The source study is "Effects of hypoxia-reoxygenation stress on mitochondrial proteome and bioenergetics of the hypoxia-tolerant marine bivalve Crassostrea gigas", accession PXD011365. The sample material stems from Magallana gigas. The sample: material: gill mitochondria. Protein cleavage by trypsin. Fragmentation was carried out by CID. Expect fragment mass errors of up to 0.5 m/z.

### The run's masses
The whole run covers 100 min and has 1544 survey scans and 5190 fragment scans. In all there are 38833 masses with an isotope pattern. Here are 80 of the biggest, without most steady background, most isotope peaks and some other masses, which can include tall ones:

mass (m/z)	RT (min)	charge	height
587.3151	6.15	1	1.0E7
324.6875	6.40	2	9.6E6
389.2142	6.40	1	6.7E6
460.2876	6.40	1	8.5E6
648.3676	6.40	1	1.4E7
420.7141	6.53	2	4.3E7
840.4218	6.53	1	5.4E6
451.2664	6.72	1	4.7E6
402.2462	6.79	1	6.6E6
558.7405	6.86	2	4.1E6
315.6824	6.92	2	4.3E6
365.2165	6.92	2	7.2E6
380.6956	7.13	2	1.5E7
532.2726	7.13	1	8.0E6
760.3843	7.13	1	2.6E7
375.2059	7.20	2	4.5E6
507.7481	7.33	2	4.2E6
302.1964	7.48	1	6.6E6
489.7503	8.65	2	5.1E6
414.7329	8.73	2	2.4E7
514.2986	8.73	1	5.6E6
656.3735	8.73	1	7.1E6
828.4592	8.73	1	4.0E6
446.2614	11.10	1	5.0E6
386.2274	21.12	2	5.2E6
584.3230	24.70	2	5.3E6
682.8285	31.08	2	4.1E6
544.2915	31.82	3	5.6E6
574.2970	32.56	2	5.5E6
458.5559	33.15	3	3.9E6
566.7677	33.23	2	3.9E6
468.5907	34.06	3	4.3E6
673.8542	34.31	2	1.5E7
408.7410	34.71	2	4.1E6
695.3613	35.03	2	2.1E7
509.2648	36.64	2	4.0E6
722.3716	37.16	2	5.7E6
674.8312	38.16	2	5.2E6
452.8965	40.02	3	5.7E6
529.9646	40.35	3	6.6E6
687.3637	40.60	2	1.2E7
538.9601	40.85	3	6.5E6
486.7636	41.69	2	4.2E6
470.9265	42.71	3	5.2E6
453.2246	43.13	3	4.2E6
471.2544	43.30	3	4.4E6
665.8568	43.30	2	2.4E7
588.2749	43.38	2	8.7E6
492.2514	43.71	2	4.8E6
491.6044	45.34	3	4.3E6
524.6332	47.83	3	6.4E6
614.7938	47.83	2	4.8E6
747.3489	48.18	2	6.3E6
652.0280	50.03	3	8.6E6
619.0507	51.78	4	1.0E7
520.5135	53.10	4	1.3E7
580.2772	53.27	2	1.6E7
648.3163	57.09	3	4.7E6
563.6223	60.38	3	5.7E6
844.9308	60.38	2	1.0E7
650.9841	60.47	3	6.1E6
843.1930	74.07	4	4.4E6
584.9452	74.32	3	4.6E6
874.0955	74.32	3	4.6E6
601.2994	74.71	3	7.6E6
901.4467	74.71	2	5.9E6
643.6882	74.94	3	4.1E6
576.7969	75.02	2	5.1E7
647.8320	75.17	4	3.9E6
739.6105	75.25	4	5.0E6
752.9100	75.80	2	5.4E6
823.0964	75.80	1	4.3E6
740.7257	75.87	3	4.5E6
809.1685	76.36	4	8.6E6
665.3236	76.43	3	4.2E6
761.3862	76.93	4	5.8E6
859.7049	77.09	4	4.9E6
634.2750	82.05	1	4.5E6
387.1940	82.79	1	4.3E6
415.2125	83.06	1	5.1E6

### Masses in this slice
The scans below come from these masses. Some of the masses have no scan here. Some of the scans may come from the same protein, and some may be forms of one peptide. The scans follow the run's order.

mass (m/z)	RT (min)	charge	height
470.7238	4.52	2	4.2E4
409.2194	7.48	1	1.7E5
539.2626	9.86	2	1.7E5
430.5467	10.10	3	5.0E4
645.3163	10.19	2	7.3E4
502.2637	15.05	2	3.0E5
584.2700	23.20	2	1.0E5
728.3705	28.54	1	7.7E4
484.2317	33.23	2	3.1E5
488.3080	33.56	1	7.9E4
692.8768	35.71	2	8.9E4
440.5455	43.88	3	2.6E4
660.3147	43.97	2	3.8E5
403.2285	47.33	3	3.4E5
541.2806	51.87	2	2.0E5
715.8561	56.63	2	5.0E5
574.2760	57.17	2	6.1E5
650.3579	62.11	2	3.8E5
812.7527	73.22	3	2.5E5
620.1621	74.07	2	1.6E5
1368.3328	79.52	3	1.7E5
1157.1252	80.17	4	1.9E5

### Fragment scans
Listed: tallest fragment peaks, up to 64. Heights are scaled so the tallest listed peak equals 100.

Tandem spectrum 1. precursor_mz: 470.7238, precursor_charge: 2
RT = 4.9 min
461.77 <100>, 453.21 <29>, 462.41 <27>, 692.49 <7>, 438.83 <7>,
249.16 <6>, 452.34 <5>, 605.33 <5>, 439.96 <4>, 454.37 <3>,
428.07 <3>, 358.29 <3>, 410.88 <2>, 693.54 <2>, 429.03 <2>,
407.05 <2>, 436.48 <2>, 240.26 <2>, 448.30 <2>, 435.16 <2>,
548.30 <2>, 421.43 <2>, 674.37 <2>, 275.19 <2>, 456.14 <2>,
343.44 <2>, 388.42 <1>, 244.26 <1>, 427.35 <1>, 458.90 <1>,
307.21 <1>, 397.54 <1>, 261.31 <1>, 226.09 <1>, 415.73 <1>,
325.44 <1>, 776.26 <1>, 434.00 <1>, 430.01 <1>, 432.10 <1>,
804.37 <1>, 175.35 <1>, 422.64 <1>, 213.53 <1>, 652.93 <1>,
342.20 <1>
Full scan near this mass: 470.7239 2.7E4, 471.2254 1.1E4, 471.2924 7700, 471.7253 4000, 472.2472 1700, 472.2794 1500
Peak assignments: 605.33 = y(6), 692.49 = y(7), 249.16 = b(2), 452.34 = a(5), 461.77 = p-H2O++, 693.54 = y(7) iso1
Putative peptide: M(+15.99)TSGSSVQK
Conf.: confident, 99%
Could also be: -
Source protein: Aminopeptidase N (A0A8W8MFB7, Magallana gigas)

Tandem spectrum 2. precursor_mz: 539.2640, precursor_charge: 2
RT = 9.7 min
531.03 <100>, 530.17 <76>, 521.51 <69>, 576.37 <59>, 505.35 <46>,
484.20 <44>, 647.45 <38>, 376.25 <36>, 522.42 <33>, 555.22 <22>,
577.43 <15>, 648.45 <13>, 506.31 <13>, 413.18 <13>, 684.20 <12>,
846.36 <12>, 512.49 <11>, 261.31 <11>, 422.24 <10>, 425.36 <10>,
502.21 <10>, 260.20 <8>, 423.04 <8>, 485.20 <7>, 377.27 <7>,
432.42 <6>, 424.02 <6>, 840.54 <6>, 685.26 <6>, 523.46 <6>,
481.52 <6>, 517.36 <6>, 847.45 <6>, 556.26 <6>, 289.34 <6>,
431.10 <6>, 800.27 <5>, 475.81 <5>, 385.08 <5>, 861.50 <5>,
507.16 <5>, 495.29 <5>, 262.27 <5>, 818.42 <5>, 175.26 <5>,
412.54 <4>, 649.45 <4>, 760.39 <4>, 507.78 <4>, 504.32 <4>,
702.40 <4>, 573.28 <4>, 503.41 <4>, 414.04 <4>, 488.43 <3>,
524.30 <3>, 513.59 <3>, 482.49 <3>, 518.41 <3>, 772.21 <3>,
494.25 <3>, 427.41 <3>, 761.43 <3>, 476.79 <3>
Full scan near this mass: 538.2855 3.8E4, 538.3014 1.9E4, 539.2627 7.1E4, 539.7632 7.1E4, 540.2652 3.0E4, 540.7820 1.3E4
Peak assignments: 175.26 = y(1), 376.25 = y(3), 505.35 = y(4), 576.37 = y(5), 647.45 = y(6), 760.39 = y(7), 861.50 = y(8), 502.21 = b(5), 573.28 = b(6), 702.40 = b(7), 413.18 = b(4)-H2O, 530.17 = p-H2O++, 377.27 = y(3) iso1, 414.04 = b(4)-H2O iso1, 506.31 = y(4) iso1, 577.43 = y(5) iso1, 648.45 = y(6) iso1
Putative peptide: ESTLAAESNR
Conf.: confident, 99%
Could also be: -
Source protein: Aminopeptidase N (A0A8W8MFB7, Magallana gigas)

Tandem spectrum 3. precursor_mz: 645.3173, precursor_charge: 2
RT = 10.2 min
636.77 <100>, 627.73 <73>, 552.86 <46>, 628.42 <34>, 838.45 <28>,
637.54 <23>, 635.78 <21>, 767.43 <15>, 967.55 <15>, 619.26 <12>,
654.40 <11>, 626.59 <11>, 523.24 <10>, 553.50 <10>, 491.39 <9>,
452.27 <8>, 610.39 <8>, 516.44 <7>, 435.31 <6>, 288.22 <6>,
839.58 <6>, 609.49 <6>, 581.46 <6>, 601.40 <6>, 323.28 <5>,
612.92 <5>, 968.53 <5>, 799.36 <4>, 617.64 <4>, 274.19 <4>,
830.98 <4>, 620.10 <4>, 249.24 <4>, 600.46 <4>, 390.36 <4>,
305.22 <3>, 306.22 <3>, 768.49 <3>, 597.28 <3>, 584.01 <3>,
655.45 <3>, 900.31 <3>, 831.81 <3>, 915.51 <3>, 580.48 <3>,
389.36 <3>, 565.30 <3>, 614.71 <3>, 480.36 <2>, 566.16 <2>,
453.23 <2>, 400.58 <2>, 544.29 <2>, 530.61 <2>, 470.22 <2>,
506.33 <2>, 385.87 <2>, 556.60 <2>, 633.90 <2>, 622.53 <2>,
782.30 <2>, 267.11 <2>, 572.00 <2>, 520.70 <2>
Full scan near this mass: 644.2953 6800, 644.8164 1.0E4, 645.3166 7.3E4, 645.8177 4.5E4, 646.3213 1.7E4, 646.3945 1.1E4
Peak assignments: 390.36 = y(3), 491.39 = y(4), 654.40 = y(5), 767.43 = y(6), 838.45 = y(7), 967.55 = y(8), 552.86 = y(9)++, 323.28 = b(3), 452.27 = b(4), 523.24 = b(5), 799.36 = b(7), 305.22 = b(3)-H2O, 435.31 = b(4)-NH3, 506.33 = b(5)-NH3, 619.26 = b(6)-NH3, 636.77 = p-H2O++, 453.23 = b(4) iso1, 620.10 = b(6)-NH3 iso1, 655.45 = y(5) iso1, 768.49 = y(6) iso1, 839.58 = y(7) iso1, 968.53 = y(8) iso1
Putative peptide: ANHEAIYTTNR
Conf.: confident, 99%
Could also be: -
Source protein: Aminopeptidase N (A0A8W8MFB7, Magallana gigas)

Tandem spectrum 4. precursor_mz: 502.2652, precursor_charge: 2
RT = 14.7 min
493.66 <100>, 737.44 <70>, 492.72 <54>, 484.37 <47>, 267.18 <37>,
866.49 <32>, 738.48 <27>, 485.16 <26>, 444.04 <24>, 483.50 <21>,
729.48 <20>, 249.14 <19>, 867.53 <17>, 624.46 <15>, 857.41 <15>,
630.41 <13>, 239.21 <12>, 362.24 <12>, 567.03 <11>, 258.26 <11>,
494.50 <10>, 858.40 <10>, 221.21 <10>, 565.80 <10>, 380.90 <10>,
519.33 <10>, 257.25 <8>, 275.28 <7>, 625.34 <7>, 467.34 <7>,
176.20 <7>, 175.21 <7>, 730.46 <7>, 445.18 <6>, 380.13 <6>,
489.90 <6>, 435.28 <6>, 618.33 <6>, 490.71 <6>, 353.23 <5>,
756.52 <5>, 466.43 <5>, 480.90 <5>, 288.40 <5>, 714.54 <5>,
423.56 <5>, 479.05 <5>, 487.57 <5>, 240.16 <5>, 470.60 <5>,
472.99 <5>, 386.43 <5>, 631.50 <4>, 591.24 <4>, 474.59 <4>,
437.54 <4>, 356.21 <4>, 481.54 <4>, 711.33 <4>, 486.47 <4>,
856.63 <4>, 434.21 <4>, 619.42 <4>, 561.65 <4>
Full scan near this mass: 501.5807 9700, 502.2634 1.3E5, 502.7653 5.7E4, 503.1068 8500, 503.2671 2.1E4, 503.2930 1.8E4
Peak assignments: 275.28 = y(2), 624.46 = y(5), 737.44 = y(6), 866.49 = y(7), 267.18 = b(2), 380.13 = b(3), 467.34 = b(4), 630.41 = b(5), 729.48 = b(6), 857.41 = b(7), 257.25 = y(2)-H2O, 258.26 = y(2)-NH3, 249.14 = b(2)-H2O, 362.24 = b(3)-H2O, 711.33 = b(6)-H2O, 239.21 = a(2), 493.66 = p-H2O++, 625.34 = y(5) iso1, 631.50 = b(5) iso1, 730.46 = b(6) iso1, 738.48 = y(6) iso1, 858.40 = b(7) iso1, 867.53 = y(7) iso1
Putative peptide: HELSYVQK
Conf.: confident, 99%
Could also be: -
Source protein: Aminopeptidase N (A0A8W8MFB7, Magallana gigas)

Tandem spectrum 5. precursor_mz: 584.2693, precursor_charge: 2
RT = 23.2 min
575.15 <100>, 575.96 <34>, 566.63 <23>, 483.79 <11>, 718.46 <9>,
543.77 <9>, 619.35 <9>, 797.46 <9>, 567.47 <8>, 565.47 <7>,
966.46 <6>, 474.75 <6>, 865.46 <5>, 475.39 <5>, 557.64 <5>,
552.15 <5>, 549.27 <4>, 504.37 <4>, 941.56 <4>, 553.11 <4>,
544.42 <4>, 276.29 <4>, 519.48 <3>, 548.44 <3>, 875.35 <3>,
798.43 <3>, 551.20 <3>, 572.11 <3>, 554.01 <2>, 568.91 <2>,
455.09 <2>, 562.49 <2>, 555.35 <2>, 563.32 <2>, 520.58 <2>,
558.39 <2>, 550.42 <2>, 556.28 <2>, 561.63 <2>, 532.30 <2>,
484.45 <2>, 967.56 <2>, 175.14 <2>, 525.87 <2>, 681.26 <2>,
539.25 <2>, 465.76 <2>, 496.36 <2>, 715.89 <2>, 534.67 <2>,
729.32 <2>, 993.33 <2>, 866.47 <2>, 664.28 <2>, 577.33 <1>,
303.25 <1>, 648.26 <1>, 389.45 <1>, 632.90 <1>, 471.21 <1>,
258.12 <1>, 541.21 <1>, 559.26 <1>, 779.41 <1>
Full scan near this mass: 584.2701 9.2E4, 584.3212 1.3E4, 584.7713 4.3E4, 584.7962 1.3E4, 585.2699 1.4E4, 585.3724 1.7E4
Peak assignments: 276.29 = y(2), 504.37 = y(4), 619.35 = y(5), 718.46 = y(6), 865.46 = y(7), 966.46 = y(8), 483.79 = y(8)++, 549.27 = b(5), 875.35 = b(8)-NH3, 575.15 = p-H2O++, 550.42 = b(5) iso1, 866.47 = y(7) iso1, 967.56 = y(8) iso1
Putative peptide: SNTM(+15.99)VDDITR
Conf.: confident, 99%
Could also be: -
Source protein: Plexin-A4 (A0A8W8LRW1, Magallana gigas)

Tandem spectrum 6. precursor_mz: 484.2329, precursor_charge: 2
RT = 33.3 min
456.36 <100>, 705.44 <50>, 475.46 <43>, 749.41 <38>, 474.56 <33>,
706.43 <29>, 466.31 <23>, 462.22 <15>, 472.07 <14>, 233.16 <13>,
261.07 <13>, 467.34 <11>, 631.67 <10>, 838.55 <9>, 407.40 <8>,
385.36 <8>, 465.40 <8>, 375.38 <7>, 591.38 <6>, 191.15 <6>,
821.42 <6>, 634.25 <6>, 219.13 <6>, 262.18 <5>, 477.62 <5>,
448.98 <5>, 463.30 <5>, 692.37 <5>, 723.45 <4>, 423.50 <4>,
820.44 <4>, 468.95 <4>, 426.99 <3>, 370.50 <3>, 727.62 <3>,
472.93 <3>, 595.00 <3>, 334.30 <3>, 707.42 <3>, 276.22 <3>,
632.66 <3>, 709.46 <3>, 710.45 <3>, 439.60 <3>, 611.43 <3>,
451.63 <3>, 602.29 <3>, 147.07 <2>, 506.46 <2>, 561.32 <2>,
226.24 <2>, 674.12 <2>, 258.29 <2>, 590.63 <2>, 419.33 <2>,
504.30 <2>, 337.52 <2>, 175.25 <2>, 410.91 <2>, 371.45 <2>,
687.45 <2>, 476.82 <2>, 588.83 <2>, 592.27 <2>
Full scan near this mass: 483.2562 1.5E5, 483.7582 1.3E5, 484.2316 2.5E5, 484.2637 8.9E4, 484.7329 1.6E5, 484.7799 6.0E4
Peak assignments: 147.07 = y(1), 276.22 = y(2), 407.40 = y(3), 749.41 = y(6), 219.13 = b(2), 334.30 = b(3), 462.22 = b(4), 561.32 = b(5), 692.37 = b(6), 821.42 = b(7), 191.15 = a(2), 475.46 = p-H2O++, 463.30 = b(4) iso1
Putative peptide: AFDQVMEK
Conf.: confident, 99%
Could also be: -
Source protein: Aminopeptidase N (A0A8W8MFB7, Magallana gigas)

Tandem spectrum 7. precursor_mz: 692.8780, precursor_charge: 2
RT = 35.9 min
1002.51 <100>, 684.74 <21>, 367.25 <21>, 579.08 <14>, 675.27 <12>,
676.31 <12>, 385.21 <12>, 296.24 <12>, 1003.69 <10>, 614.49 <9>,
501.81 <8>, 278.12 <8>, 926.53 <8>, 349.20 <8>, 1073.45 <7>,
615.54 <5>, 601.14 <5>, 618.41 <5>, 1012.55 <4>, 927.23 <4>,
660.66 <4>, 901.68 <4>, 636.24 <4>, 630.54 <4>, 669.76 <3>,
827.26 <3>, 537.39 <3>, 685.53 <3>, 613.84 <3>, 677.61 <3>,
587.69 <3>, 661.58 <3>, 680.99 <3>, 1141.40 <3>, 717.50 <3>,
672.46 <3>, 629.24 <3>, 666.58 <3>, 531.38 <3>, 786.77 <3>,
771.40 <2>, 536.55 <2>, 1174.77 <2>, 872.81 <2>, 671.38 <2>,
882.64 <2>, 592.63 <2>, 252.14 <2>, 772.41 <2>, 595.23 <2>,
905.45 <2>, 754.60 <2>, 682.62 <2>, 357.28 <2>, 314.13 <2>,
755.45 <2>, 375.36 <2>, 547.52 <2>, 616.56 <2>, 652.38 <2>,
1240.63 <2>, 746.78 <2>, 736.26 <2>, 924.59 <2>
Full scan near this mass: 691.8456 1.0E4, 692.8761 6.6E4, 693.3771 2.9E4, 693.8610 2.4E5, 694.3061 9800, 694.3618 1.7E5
Peak assignments: no ion series assigned
Putative peptide: unassigned

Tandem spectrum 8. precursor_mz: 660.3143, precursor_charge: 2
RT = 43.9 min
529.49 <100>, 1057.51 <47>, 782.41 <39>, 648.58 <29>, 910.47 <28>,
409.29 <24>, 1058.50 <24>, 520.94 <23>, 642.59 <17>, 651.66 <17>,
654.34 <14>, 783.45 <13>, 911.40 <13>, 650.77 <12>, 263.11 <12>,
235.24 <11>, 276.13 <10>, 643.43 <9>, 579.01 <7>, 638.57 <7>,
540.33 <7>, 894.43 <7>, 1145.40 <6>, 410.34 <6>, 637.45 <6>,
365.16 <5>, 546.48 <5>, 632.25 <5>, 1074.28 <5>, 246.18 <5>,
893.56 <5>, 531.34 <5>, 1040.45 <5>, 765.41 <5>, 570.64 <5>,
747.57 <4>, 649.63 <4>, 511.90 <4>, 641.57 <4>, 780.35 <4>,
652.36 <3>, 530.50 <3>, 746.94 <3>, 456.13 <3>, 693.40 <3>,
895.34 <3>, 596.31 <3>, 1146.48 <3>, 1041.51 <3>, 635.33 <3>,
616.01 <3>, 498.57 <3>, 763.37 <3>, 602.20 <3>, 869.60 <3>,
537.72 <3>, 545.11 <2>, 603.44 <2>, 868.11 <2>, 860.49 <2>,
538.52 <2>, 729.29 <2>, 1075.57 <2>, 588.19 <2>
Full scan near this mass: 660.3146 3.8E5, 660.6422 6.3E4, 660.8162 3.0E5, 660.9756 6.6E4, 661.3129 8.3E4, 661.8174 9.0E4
Peak assignments: 246.18 = y(2), 409.29 = y(3), 540.33 = y(4), 654.34 = y(5), 782.41 = y(6), 910.47 = y(7), 1057.51 = y(8), 529.49 = y(8)++, 263.11 = b(2), 780.35 = b(6), 765.41 = y(6)-NH3, 1040.45 = y(8)-NH3, 763.37 = b(6)-NH3, 894.43 = b(7)-NH3, 235.24 = a(2), 651.66 = p-H2O++, 783.45 = y(6) iso1, 895.34 = b(7)-NH3 iso1, 1041.51 = y(8)-NH3 iso1, 1058.50 = y(8) iso1
Putative peptide: YVFQQNMYAR
Conf.: confident, 99%
Could also be: -
Source protein: Uncharacterized protein (CGI_10010434, K1QE43, Magallana gigas)

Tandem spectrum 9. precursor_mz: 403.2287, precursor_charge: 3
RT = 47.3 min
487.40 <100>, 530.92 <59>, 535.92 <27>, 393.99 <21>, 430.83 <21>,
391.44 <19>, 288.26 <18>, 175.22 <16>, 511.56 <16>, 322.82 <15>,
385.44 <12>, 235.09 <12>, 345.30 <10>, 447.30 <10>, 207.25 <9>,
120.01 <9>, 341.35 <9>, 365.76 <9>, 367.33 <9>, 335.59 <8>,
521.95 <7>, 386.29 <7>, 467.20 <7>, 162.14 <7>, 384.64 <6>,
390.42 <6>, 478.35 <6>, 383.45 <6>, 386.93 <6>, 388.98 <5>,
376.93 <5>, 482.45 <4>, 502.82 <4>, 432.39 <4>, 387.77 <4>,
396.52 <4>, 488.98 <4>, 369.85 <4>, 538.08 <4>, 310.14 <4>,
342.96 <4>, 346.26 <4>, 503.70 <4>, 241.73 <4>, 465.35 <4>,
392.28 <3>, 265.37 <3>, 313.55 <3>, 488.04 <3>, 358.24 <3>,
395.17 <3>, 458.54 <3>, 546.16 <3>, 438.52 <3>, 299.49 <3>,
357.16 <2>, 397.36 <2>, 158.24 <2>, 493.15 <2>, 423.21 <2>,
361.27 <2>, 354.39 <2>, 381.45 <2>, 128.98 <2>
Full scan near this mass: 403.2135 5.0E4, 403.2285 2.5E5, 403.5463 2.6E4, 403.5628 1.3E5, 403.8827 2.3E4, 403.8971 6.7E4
Peak assignments: 175.22 = y(1), 288.26 = y(2), 322.82 = y(5)++, 430.83 = y(7)++, 487.40 = y(8)++, 530.92 = y(9)++, 235.09 = b(2), 207.25 = a(2)
Putative peptide: FSLSEDKLIR
Conf.: confident, 99%
Could also be: -
Source protein: Plexin-A4 (A0A8W8LRW1, Magallana gigas)

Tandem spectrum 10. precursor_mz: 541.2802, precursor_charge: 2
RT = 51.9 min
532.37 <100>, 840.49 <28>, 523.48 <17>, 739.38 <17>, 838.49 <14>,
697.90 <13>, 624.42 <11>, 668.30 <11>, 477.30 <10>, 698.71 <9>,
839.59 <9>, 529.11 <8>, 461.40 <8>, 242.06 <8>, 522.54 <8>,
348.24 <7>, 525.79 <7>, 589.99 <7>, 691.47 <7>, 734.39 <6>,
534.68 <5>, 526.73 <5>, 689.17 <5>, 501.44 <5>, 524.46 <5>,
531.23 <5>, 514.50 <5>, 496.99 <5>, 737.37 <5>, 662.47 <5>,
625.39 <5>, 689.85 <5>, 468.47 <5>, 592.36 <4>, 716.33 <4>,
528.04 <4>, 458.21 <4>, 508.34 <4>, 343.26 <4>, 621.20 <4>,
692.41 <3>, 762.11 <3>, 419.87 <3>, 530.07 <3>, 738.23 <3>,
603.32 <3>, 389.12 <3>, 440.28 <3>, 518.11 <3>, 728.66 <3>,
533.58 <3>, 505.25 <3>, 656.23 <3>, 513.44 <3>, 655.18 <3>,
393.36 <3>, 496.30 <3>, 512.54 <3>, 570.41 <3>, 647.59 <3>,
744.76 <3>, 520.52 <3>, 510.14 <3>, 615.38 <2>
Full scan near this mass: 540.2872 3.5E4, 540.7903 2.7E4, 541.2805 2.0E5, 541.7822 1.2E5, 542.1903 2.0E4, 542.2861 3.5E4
Peak assignments: 348.24 = y(3), 461.40 = y(4), 624.42 = y(5), 739.38 = y(6), 840.49 = y(7), 477.30 = y(8)++, 343.26 = b(4), 458.21 = b(5), 734.39 = b(7), 440.28 = b(5)-H2O, 603.32 = b(6)-H2O, 532.37 = p-H2O++, 625.39 = y(5) iso1
Putative peptide: AGLTDYLNSK
Conf.: confident, 99%
Could also be: -
Source protein: Aminopeptidase N (A0A8W8MFB7, Magallana gigas)

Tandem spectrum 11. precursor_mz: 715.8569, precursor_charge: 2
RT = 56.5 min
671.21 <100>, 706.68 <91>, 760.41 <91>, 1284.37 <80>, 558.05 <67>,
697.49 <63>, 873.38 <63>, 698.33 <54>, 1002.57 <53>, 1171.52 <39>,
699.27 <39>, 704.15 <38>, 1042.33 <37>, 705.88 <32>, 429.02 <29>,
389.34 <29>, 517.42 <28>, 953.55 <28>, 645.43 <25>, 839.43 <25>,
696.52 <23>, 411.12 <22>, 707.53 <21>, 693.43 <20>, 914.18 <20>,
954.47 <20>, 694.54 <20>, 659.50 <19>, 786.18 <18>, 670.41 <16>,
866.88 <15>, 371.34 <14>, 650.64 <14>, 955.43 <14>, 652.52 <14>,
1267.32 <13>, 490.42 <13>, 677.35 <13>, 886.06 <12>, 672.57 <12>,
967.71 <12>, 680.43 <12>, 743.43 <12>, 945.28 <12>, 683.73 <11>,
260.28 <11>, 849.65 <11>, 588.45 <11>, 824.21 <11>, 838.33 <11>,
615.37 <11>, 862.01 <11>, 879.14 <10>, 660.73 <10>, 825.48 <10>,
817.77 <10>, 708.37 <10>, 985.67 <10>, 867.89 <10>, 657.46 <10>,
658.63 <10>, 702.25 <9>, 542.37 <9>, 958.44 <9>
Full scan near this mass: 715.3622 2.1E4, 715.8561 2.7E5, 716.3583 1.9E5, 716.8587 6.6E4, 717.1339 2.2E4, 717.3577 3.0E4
Peak assignments: 260.28 = y(2), 389.34 = y(3), 517.42 = y(4), 645.43 = y(5), 760.41 = y(6), 873.38 = y(7), 1002.57 = y(8), 659.50 = y(11)++, 429.02 = b(4), 558.05 = b(5), 671.21 = b(6), 786.18 = b(7), 914.18 = b(8), 1042.33 = b(9), 1171.52 = b(10), 1284.37 = b(11), 411.12 = b(4)-H2O, 706.68 = p-H2O++
Putative peptide: (+42.01)-ADSLELDQQELK
Conf.: confident, 99%
Could also be: -
Source protein: Myosin heavy chain, non-muscle (CGI_10006875, K1PEW5, Magallana gigas)

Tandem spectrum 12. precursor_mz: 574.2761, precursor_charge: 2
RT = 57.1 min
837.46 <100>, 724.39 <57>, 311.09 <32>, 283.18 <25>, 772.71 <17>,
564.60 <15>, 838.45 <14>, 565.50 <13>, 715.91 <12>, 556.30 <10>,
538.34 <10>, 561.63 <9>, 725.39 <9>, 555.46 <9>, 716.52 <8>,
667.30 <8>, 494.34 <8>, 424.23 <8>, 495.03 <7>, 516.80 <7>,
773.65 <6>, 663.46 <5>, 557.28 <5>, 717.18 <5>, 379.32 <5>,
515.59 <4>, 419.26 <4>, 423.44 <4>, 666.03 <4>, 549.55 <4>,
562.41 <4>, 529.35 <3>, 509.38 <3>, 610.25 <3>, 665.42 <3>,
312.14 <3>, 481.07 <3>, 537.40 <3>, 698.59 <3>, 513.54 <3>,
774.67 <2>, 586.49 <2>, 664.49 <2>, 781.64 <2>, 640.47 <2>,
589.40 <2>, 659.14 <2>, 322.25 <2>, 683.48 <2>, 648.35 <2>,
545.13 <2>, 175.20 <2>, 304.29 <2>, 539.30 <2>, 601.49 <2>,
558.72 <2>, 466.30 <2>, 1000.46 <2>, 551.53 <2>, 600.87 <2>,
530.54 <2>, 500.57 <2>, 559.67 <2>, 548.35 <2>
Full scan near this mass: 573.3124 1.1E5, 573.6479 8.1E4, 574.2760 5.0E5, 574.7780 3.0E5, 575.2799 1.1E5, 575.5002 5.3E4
Peak assignments: 175.20 = y(1), 322.25 = y(2), 538.34 = y(4), 667.30 = y(5), 724.39 = y(6), 837.46 = y(7), 419.26 = y(7)++, 311.09 = b(2), 424.23 = b(3), 610.25 = b(5), 725.39 = b(6), 283.18 = a(2), 539.30 = y(4) iso1, 838.45 = y(7) iso1
Putative peptide: FYLGEDTFR
Conf.: confident, 99%
Could also be: -
Source protein: Aminopeptidase N (A0A8W8MFB7, Magallana gigas)

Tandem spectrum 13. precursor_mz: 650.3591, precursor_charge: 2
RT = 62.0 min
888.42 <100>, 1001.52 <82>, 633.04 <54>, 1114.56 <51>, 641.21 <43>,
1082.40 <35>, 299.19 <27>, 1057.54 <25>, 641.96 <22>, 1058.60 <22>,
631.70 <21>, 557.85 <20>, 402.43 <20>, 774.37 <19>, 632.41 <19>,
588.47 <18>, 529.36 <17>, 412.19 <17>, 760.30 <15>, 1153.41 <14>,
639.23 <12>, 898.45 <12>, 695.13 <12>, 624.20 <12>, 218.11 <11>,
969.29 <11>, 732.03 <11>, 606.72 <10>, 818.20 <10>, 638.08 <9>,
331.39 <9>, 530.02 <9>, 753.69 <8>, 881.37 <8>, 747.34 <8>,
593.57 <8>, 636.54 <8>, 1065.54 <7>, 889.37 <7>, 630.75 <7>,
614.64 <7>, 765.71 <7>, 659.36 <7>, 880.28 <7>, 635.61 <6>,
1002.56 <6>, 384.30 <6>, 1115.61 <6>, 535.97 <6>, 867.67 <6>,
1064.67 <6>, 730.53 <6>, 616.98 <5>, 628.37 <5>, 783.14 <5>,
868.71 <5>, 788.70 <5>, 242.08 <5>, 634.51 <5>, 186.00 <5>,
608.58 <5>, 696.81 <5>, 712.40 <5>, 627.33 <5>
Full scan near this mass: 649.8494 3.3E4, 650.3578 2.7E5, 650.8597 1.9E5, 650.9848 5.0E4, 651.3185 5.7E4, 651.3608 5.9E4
Peak assignments: 218.11 = y(2), 331.39 = y(3), 402.43 = y(4), 588.47 = y(5), 659.36 = y(6), 774.37 = y(7), 888.42 = y(8), 1001.52 = y(9), 1114.56 = y(10), 557.85 = y(10)++, 186.00 = b(2), 299.19 = b(3), 412.19 = b(4), 712.40 = b(7), 898.45 = b(8), 1082.40 = b(10), 624.20 = b(6)-NH3, 881.37 = b(8)-NH3, 1065.54 = b(10)-NH3, 889.37 = y(8) iso1, 1002.56 = y(9) iso1, 1115.61 = y(10) iso1
Putative peptide: GQLINDAWALAK
Conf.: confident, 99%
Could also be: -
Source protein: Aminopeptidase N (A0A8W8MFB7, Magallana gigas)

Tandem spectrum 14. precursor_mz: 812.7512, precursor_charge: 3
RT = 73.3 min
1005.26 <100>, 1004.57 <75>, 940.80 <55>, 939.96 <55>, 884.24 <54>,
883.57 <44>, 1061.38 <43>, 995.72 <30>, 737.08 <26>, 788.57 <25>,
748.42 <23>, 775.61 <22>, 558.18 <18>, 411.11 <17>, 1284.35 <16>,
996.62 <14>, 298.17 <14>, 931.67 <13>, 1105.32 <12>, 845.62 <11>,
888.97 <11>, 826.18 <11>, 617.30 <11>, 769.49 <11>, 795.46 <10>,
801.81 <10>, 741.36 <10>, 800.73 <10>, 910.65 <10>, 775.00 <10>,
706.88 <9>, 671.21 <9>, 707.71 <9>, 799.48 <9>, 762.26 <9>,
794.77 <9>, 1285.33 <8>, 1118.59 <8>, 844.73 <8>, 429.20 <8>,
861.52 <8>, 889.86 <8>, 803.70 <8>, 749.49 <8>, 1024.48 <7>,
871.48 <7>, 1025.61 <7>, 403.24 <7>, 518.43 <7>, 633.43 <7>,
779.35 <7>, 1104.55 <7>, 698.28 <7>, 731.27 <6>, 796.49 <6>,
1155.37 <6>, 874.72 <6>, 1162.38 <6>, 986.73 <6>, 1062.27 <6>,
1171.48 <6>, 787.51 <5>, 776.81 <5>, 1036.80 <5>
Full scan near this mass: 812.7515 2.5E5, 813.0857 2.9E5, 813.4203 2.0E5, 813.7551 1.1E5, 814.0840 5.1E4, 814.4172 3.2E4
Relative to scan 11, the neutral mass is about 1005.53 Da heavier. The peaks in common include that scan's b(4), b(5), b(6), b(10) and b(11). Moved by the same mass, divided by the ion's charge: that scan's y(11)++ to 1162.38 (y(19)++ here).
Peak assignments: 403.24 = y(3), 518.43 = y(4), 617.30 = y(5), 748.42 = y(6), 861.52 = y(7), 633.43 = y(10)++, 762.26 = y(12)++, 826.18 = y(13)++, 883.57 = y(14)++, 939.96 = y(15)++, 1004.57 = y(16)++, 1061.38 = y(17)++, 1104.55 = y(18)++, 1162.38 = y(19)++, 429.20 = b(4), 558.18 = b(5), 671.21 = b(6), 1171.48 = b(10), 1284.35 = b(11), 706.88 = b(12)++, 788.57 = b(13)++, 844.73 = b(14)++, 910.65 = b(15)++, 995.72 = y(16)-H2O++, 298.17 = b(3)-H2O, 411.11 = b(4)-H2O, 779.35 = b(13)-H2O++, 749.49 = y(6) iso1, 1285.33 = b(11) iso1
Putative peptide: (+42.01)-ADSLELDQQELKYLMVDQKK
Conf.: confident, 99%
Could also be: -
Source protein: Myosin heavy chain, non-muscle (CGI_10006875, K1PEW5, Magallana gigas)

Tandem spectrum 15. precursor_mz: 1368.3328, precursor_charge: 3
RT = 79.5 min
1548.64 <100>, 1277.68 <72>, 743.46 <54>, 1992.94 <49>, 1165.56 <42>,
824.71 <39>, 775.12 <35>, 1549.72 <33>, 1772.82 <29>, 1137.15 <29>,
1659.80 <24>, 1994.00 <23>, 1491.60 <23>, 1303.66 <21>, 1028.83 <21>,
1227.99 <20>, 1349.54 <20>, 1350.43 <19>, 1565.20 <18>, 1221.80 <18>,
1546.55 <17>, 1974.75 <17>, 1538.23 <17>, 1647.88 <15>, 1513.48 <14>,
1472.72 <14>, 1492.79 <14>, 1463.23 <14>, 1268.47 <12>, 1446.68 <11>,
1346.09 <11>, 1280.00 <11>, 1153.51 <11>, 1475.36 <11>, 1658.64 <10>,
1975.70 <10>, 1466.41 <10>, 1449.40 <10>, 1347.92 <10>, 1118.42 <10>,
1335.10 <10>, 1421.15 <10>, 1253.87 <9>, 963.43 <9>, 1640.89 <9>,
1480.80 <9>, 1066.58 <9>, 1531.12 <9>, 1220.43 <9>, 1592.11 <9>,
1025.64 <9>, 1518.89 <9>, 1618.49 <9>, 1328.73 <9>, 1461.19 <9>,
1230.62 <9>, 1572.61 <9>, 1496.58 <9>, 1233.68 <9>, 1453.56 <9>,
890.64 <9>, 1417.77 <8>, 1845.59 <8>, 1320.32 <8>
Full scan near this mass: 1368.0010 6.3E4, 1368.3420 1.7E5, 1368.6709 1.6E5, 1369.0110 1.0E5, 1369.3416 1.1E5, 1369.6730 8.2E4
Peak assignments: 1066.58 = y(9), 1548.64 = y(13), 775.12 = y(13)++, 1647.88 = y(14), 824.71 = y(14)++, 963.43 = y(16)++, 1137.15 = y(19)++, 1165.56 = y(20)++, 1303.66 = y(22)++, 1475.36 = y(25)++, 1025.64 = b(10), 1153.51 = b(11), 1496.58 = b(14), 1659.80 = b(15), 1772.82 = b(16), 1227.99 = b(22)++, 1277.68 = b(23)++, 1518.89 = b(27)++, 1618.49 = b(29)++, 1349.54 = b(13)-H2O, 1350.43 = b(13)-H2O iso1, 1549.72 = y(13) iso1
Putative peptide: AGELPMEIALQTIEYLGSEMDYVPWQAAQTELSYVR picked at isotope +1
Conf.: probable, 90%
Could also be: -
Source protein: Aminopeptidase N (A0A8W8MFB7, Magallana gigas)

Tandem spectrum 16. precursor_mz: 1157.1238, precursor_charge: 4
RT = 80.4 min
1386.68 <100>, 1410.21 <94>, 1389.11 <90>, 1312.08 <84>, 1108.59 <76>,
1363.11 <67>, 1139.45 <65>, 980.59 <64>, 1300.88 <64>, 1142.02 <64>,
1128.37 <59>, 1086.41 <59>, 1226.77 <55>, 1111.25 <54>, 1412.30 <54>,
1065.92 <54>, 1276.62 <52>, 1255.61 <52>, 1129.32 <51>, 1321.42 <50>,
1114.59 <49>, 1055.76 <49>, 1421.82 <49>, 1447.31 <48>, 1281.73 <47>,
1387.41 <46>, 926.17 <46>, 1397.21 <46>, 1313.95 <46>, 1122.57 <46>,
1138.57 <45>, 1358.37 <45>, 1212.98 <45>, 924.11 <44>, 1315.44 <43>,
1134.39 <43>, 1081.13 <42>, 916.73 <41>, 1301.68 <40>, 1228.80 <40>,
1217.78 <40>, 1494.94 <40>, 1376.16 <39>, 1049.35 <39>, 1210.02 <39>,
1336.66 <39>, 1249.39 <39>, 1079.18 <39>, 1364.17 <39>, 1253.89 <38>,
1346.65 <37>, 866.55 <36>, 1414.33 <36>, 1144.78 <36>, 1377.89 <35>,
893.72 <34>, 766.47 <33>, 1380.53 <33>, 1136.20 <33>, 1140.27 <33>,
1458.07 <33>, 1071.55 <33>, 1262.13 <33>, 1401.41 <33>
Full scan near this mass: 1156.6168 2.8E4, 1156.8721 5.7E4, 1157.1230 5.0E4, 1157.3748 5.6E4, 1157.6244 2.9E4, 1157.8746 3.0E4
Peak assignments: no ion series assigned
Putative peptide: unidentified

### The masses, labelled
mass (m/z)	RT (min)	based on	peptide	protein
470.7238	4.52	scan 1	M(+15.99)TSGSSVQK	Aminopeptidase N (A0A8W8MFB7)
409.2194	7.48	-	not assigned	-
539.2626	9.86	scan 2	ESTLAAESNR	Aminopeptidase N (A0A8W8MFB7)
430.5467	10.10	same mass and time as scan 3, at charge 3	ANHEAIYTTNR	Aminopeptidase N (A0A8W8MFB7)
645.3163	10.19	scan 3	ANHEAIYTTNR	Aminopeptidase N (A0A8W8MFB7)
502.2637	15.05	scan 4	HELSYVQK	Aminopeptidase N (A0A8W8MFB7)
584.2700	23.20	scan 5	SNTM(+15.99)VDDITR	Plexin-A4 (A0A8W8LRW1)
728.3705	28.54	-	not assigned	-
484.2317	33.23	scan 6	AFDQVMEK	Aminopeptidase N (A0A8W8MFB7)
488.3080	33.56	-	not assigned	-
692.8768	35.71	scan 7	not assigned	-
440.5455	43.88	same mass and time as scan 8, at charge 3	YVFQQNMYAR	Uncharacterized protein (K1QE43)
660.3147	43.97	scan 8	YVFQQNMYAR	Uncharacterized protein (K1QE43)
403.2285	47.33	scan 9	FSLSEDKLIR	Plexin-A4 (A0A8W8LRW1)
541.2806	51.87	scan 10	AGLTDYLNSK	Aminopeptidase N (A0A8W8MFB7)
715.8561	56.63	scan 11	(+42.01)-ADSLELDQQELK	Myosin heavy chain, non-muscle (K1PEW5)
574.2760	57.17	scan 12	FYLGEDTFR	Aminopeptidase N (A0A8W8MFB7)
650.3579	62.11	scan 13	GQLINDAWALAK	Aminopeptidase N (A0A8W8MFB7)
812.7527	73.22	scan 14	(+42.01)-ADSLELDQQELKYLMVDQKK	Myosin heavy chain, non-muscle (K1PEW5)
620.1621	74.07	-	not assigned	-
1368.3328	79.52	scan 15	AGELPMEIALQTIEYLGSEMDYVPWQAAQTELSYVR picked at isotope +1	Aminopeptidase N (A0A8W8MFB7)
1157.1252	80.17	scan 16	not assigned	-

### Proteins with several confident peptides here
- Scans 1, 2, 3, 4, 6, 10, 12, 13 and 15: 9 peptides of Aminopeptidase N (A0A8W8MFB7, Magallana gigas). These scans cover residues 1003-1011, 1599-1610, 1640-1647, 1869-1876, 2315-2333, 2482-2492, 2505-2540 and 2647-2656 of its 3686 residues.
- Scans 5 and 9: 2 peptides of Plexin-A4 (A0A8W8LRW1, Magallana gigas). These scans cover residues 220-229 and 1427-1436 of its 1855 residues.
- Scans 11 and 14: 2 peptides of Myosin heavy chain, non-muscle (CGI_10006875, K1PEW5, Magallana gigas). These scans cover residues 2-21 of its 122 residues.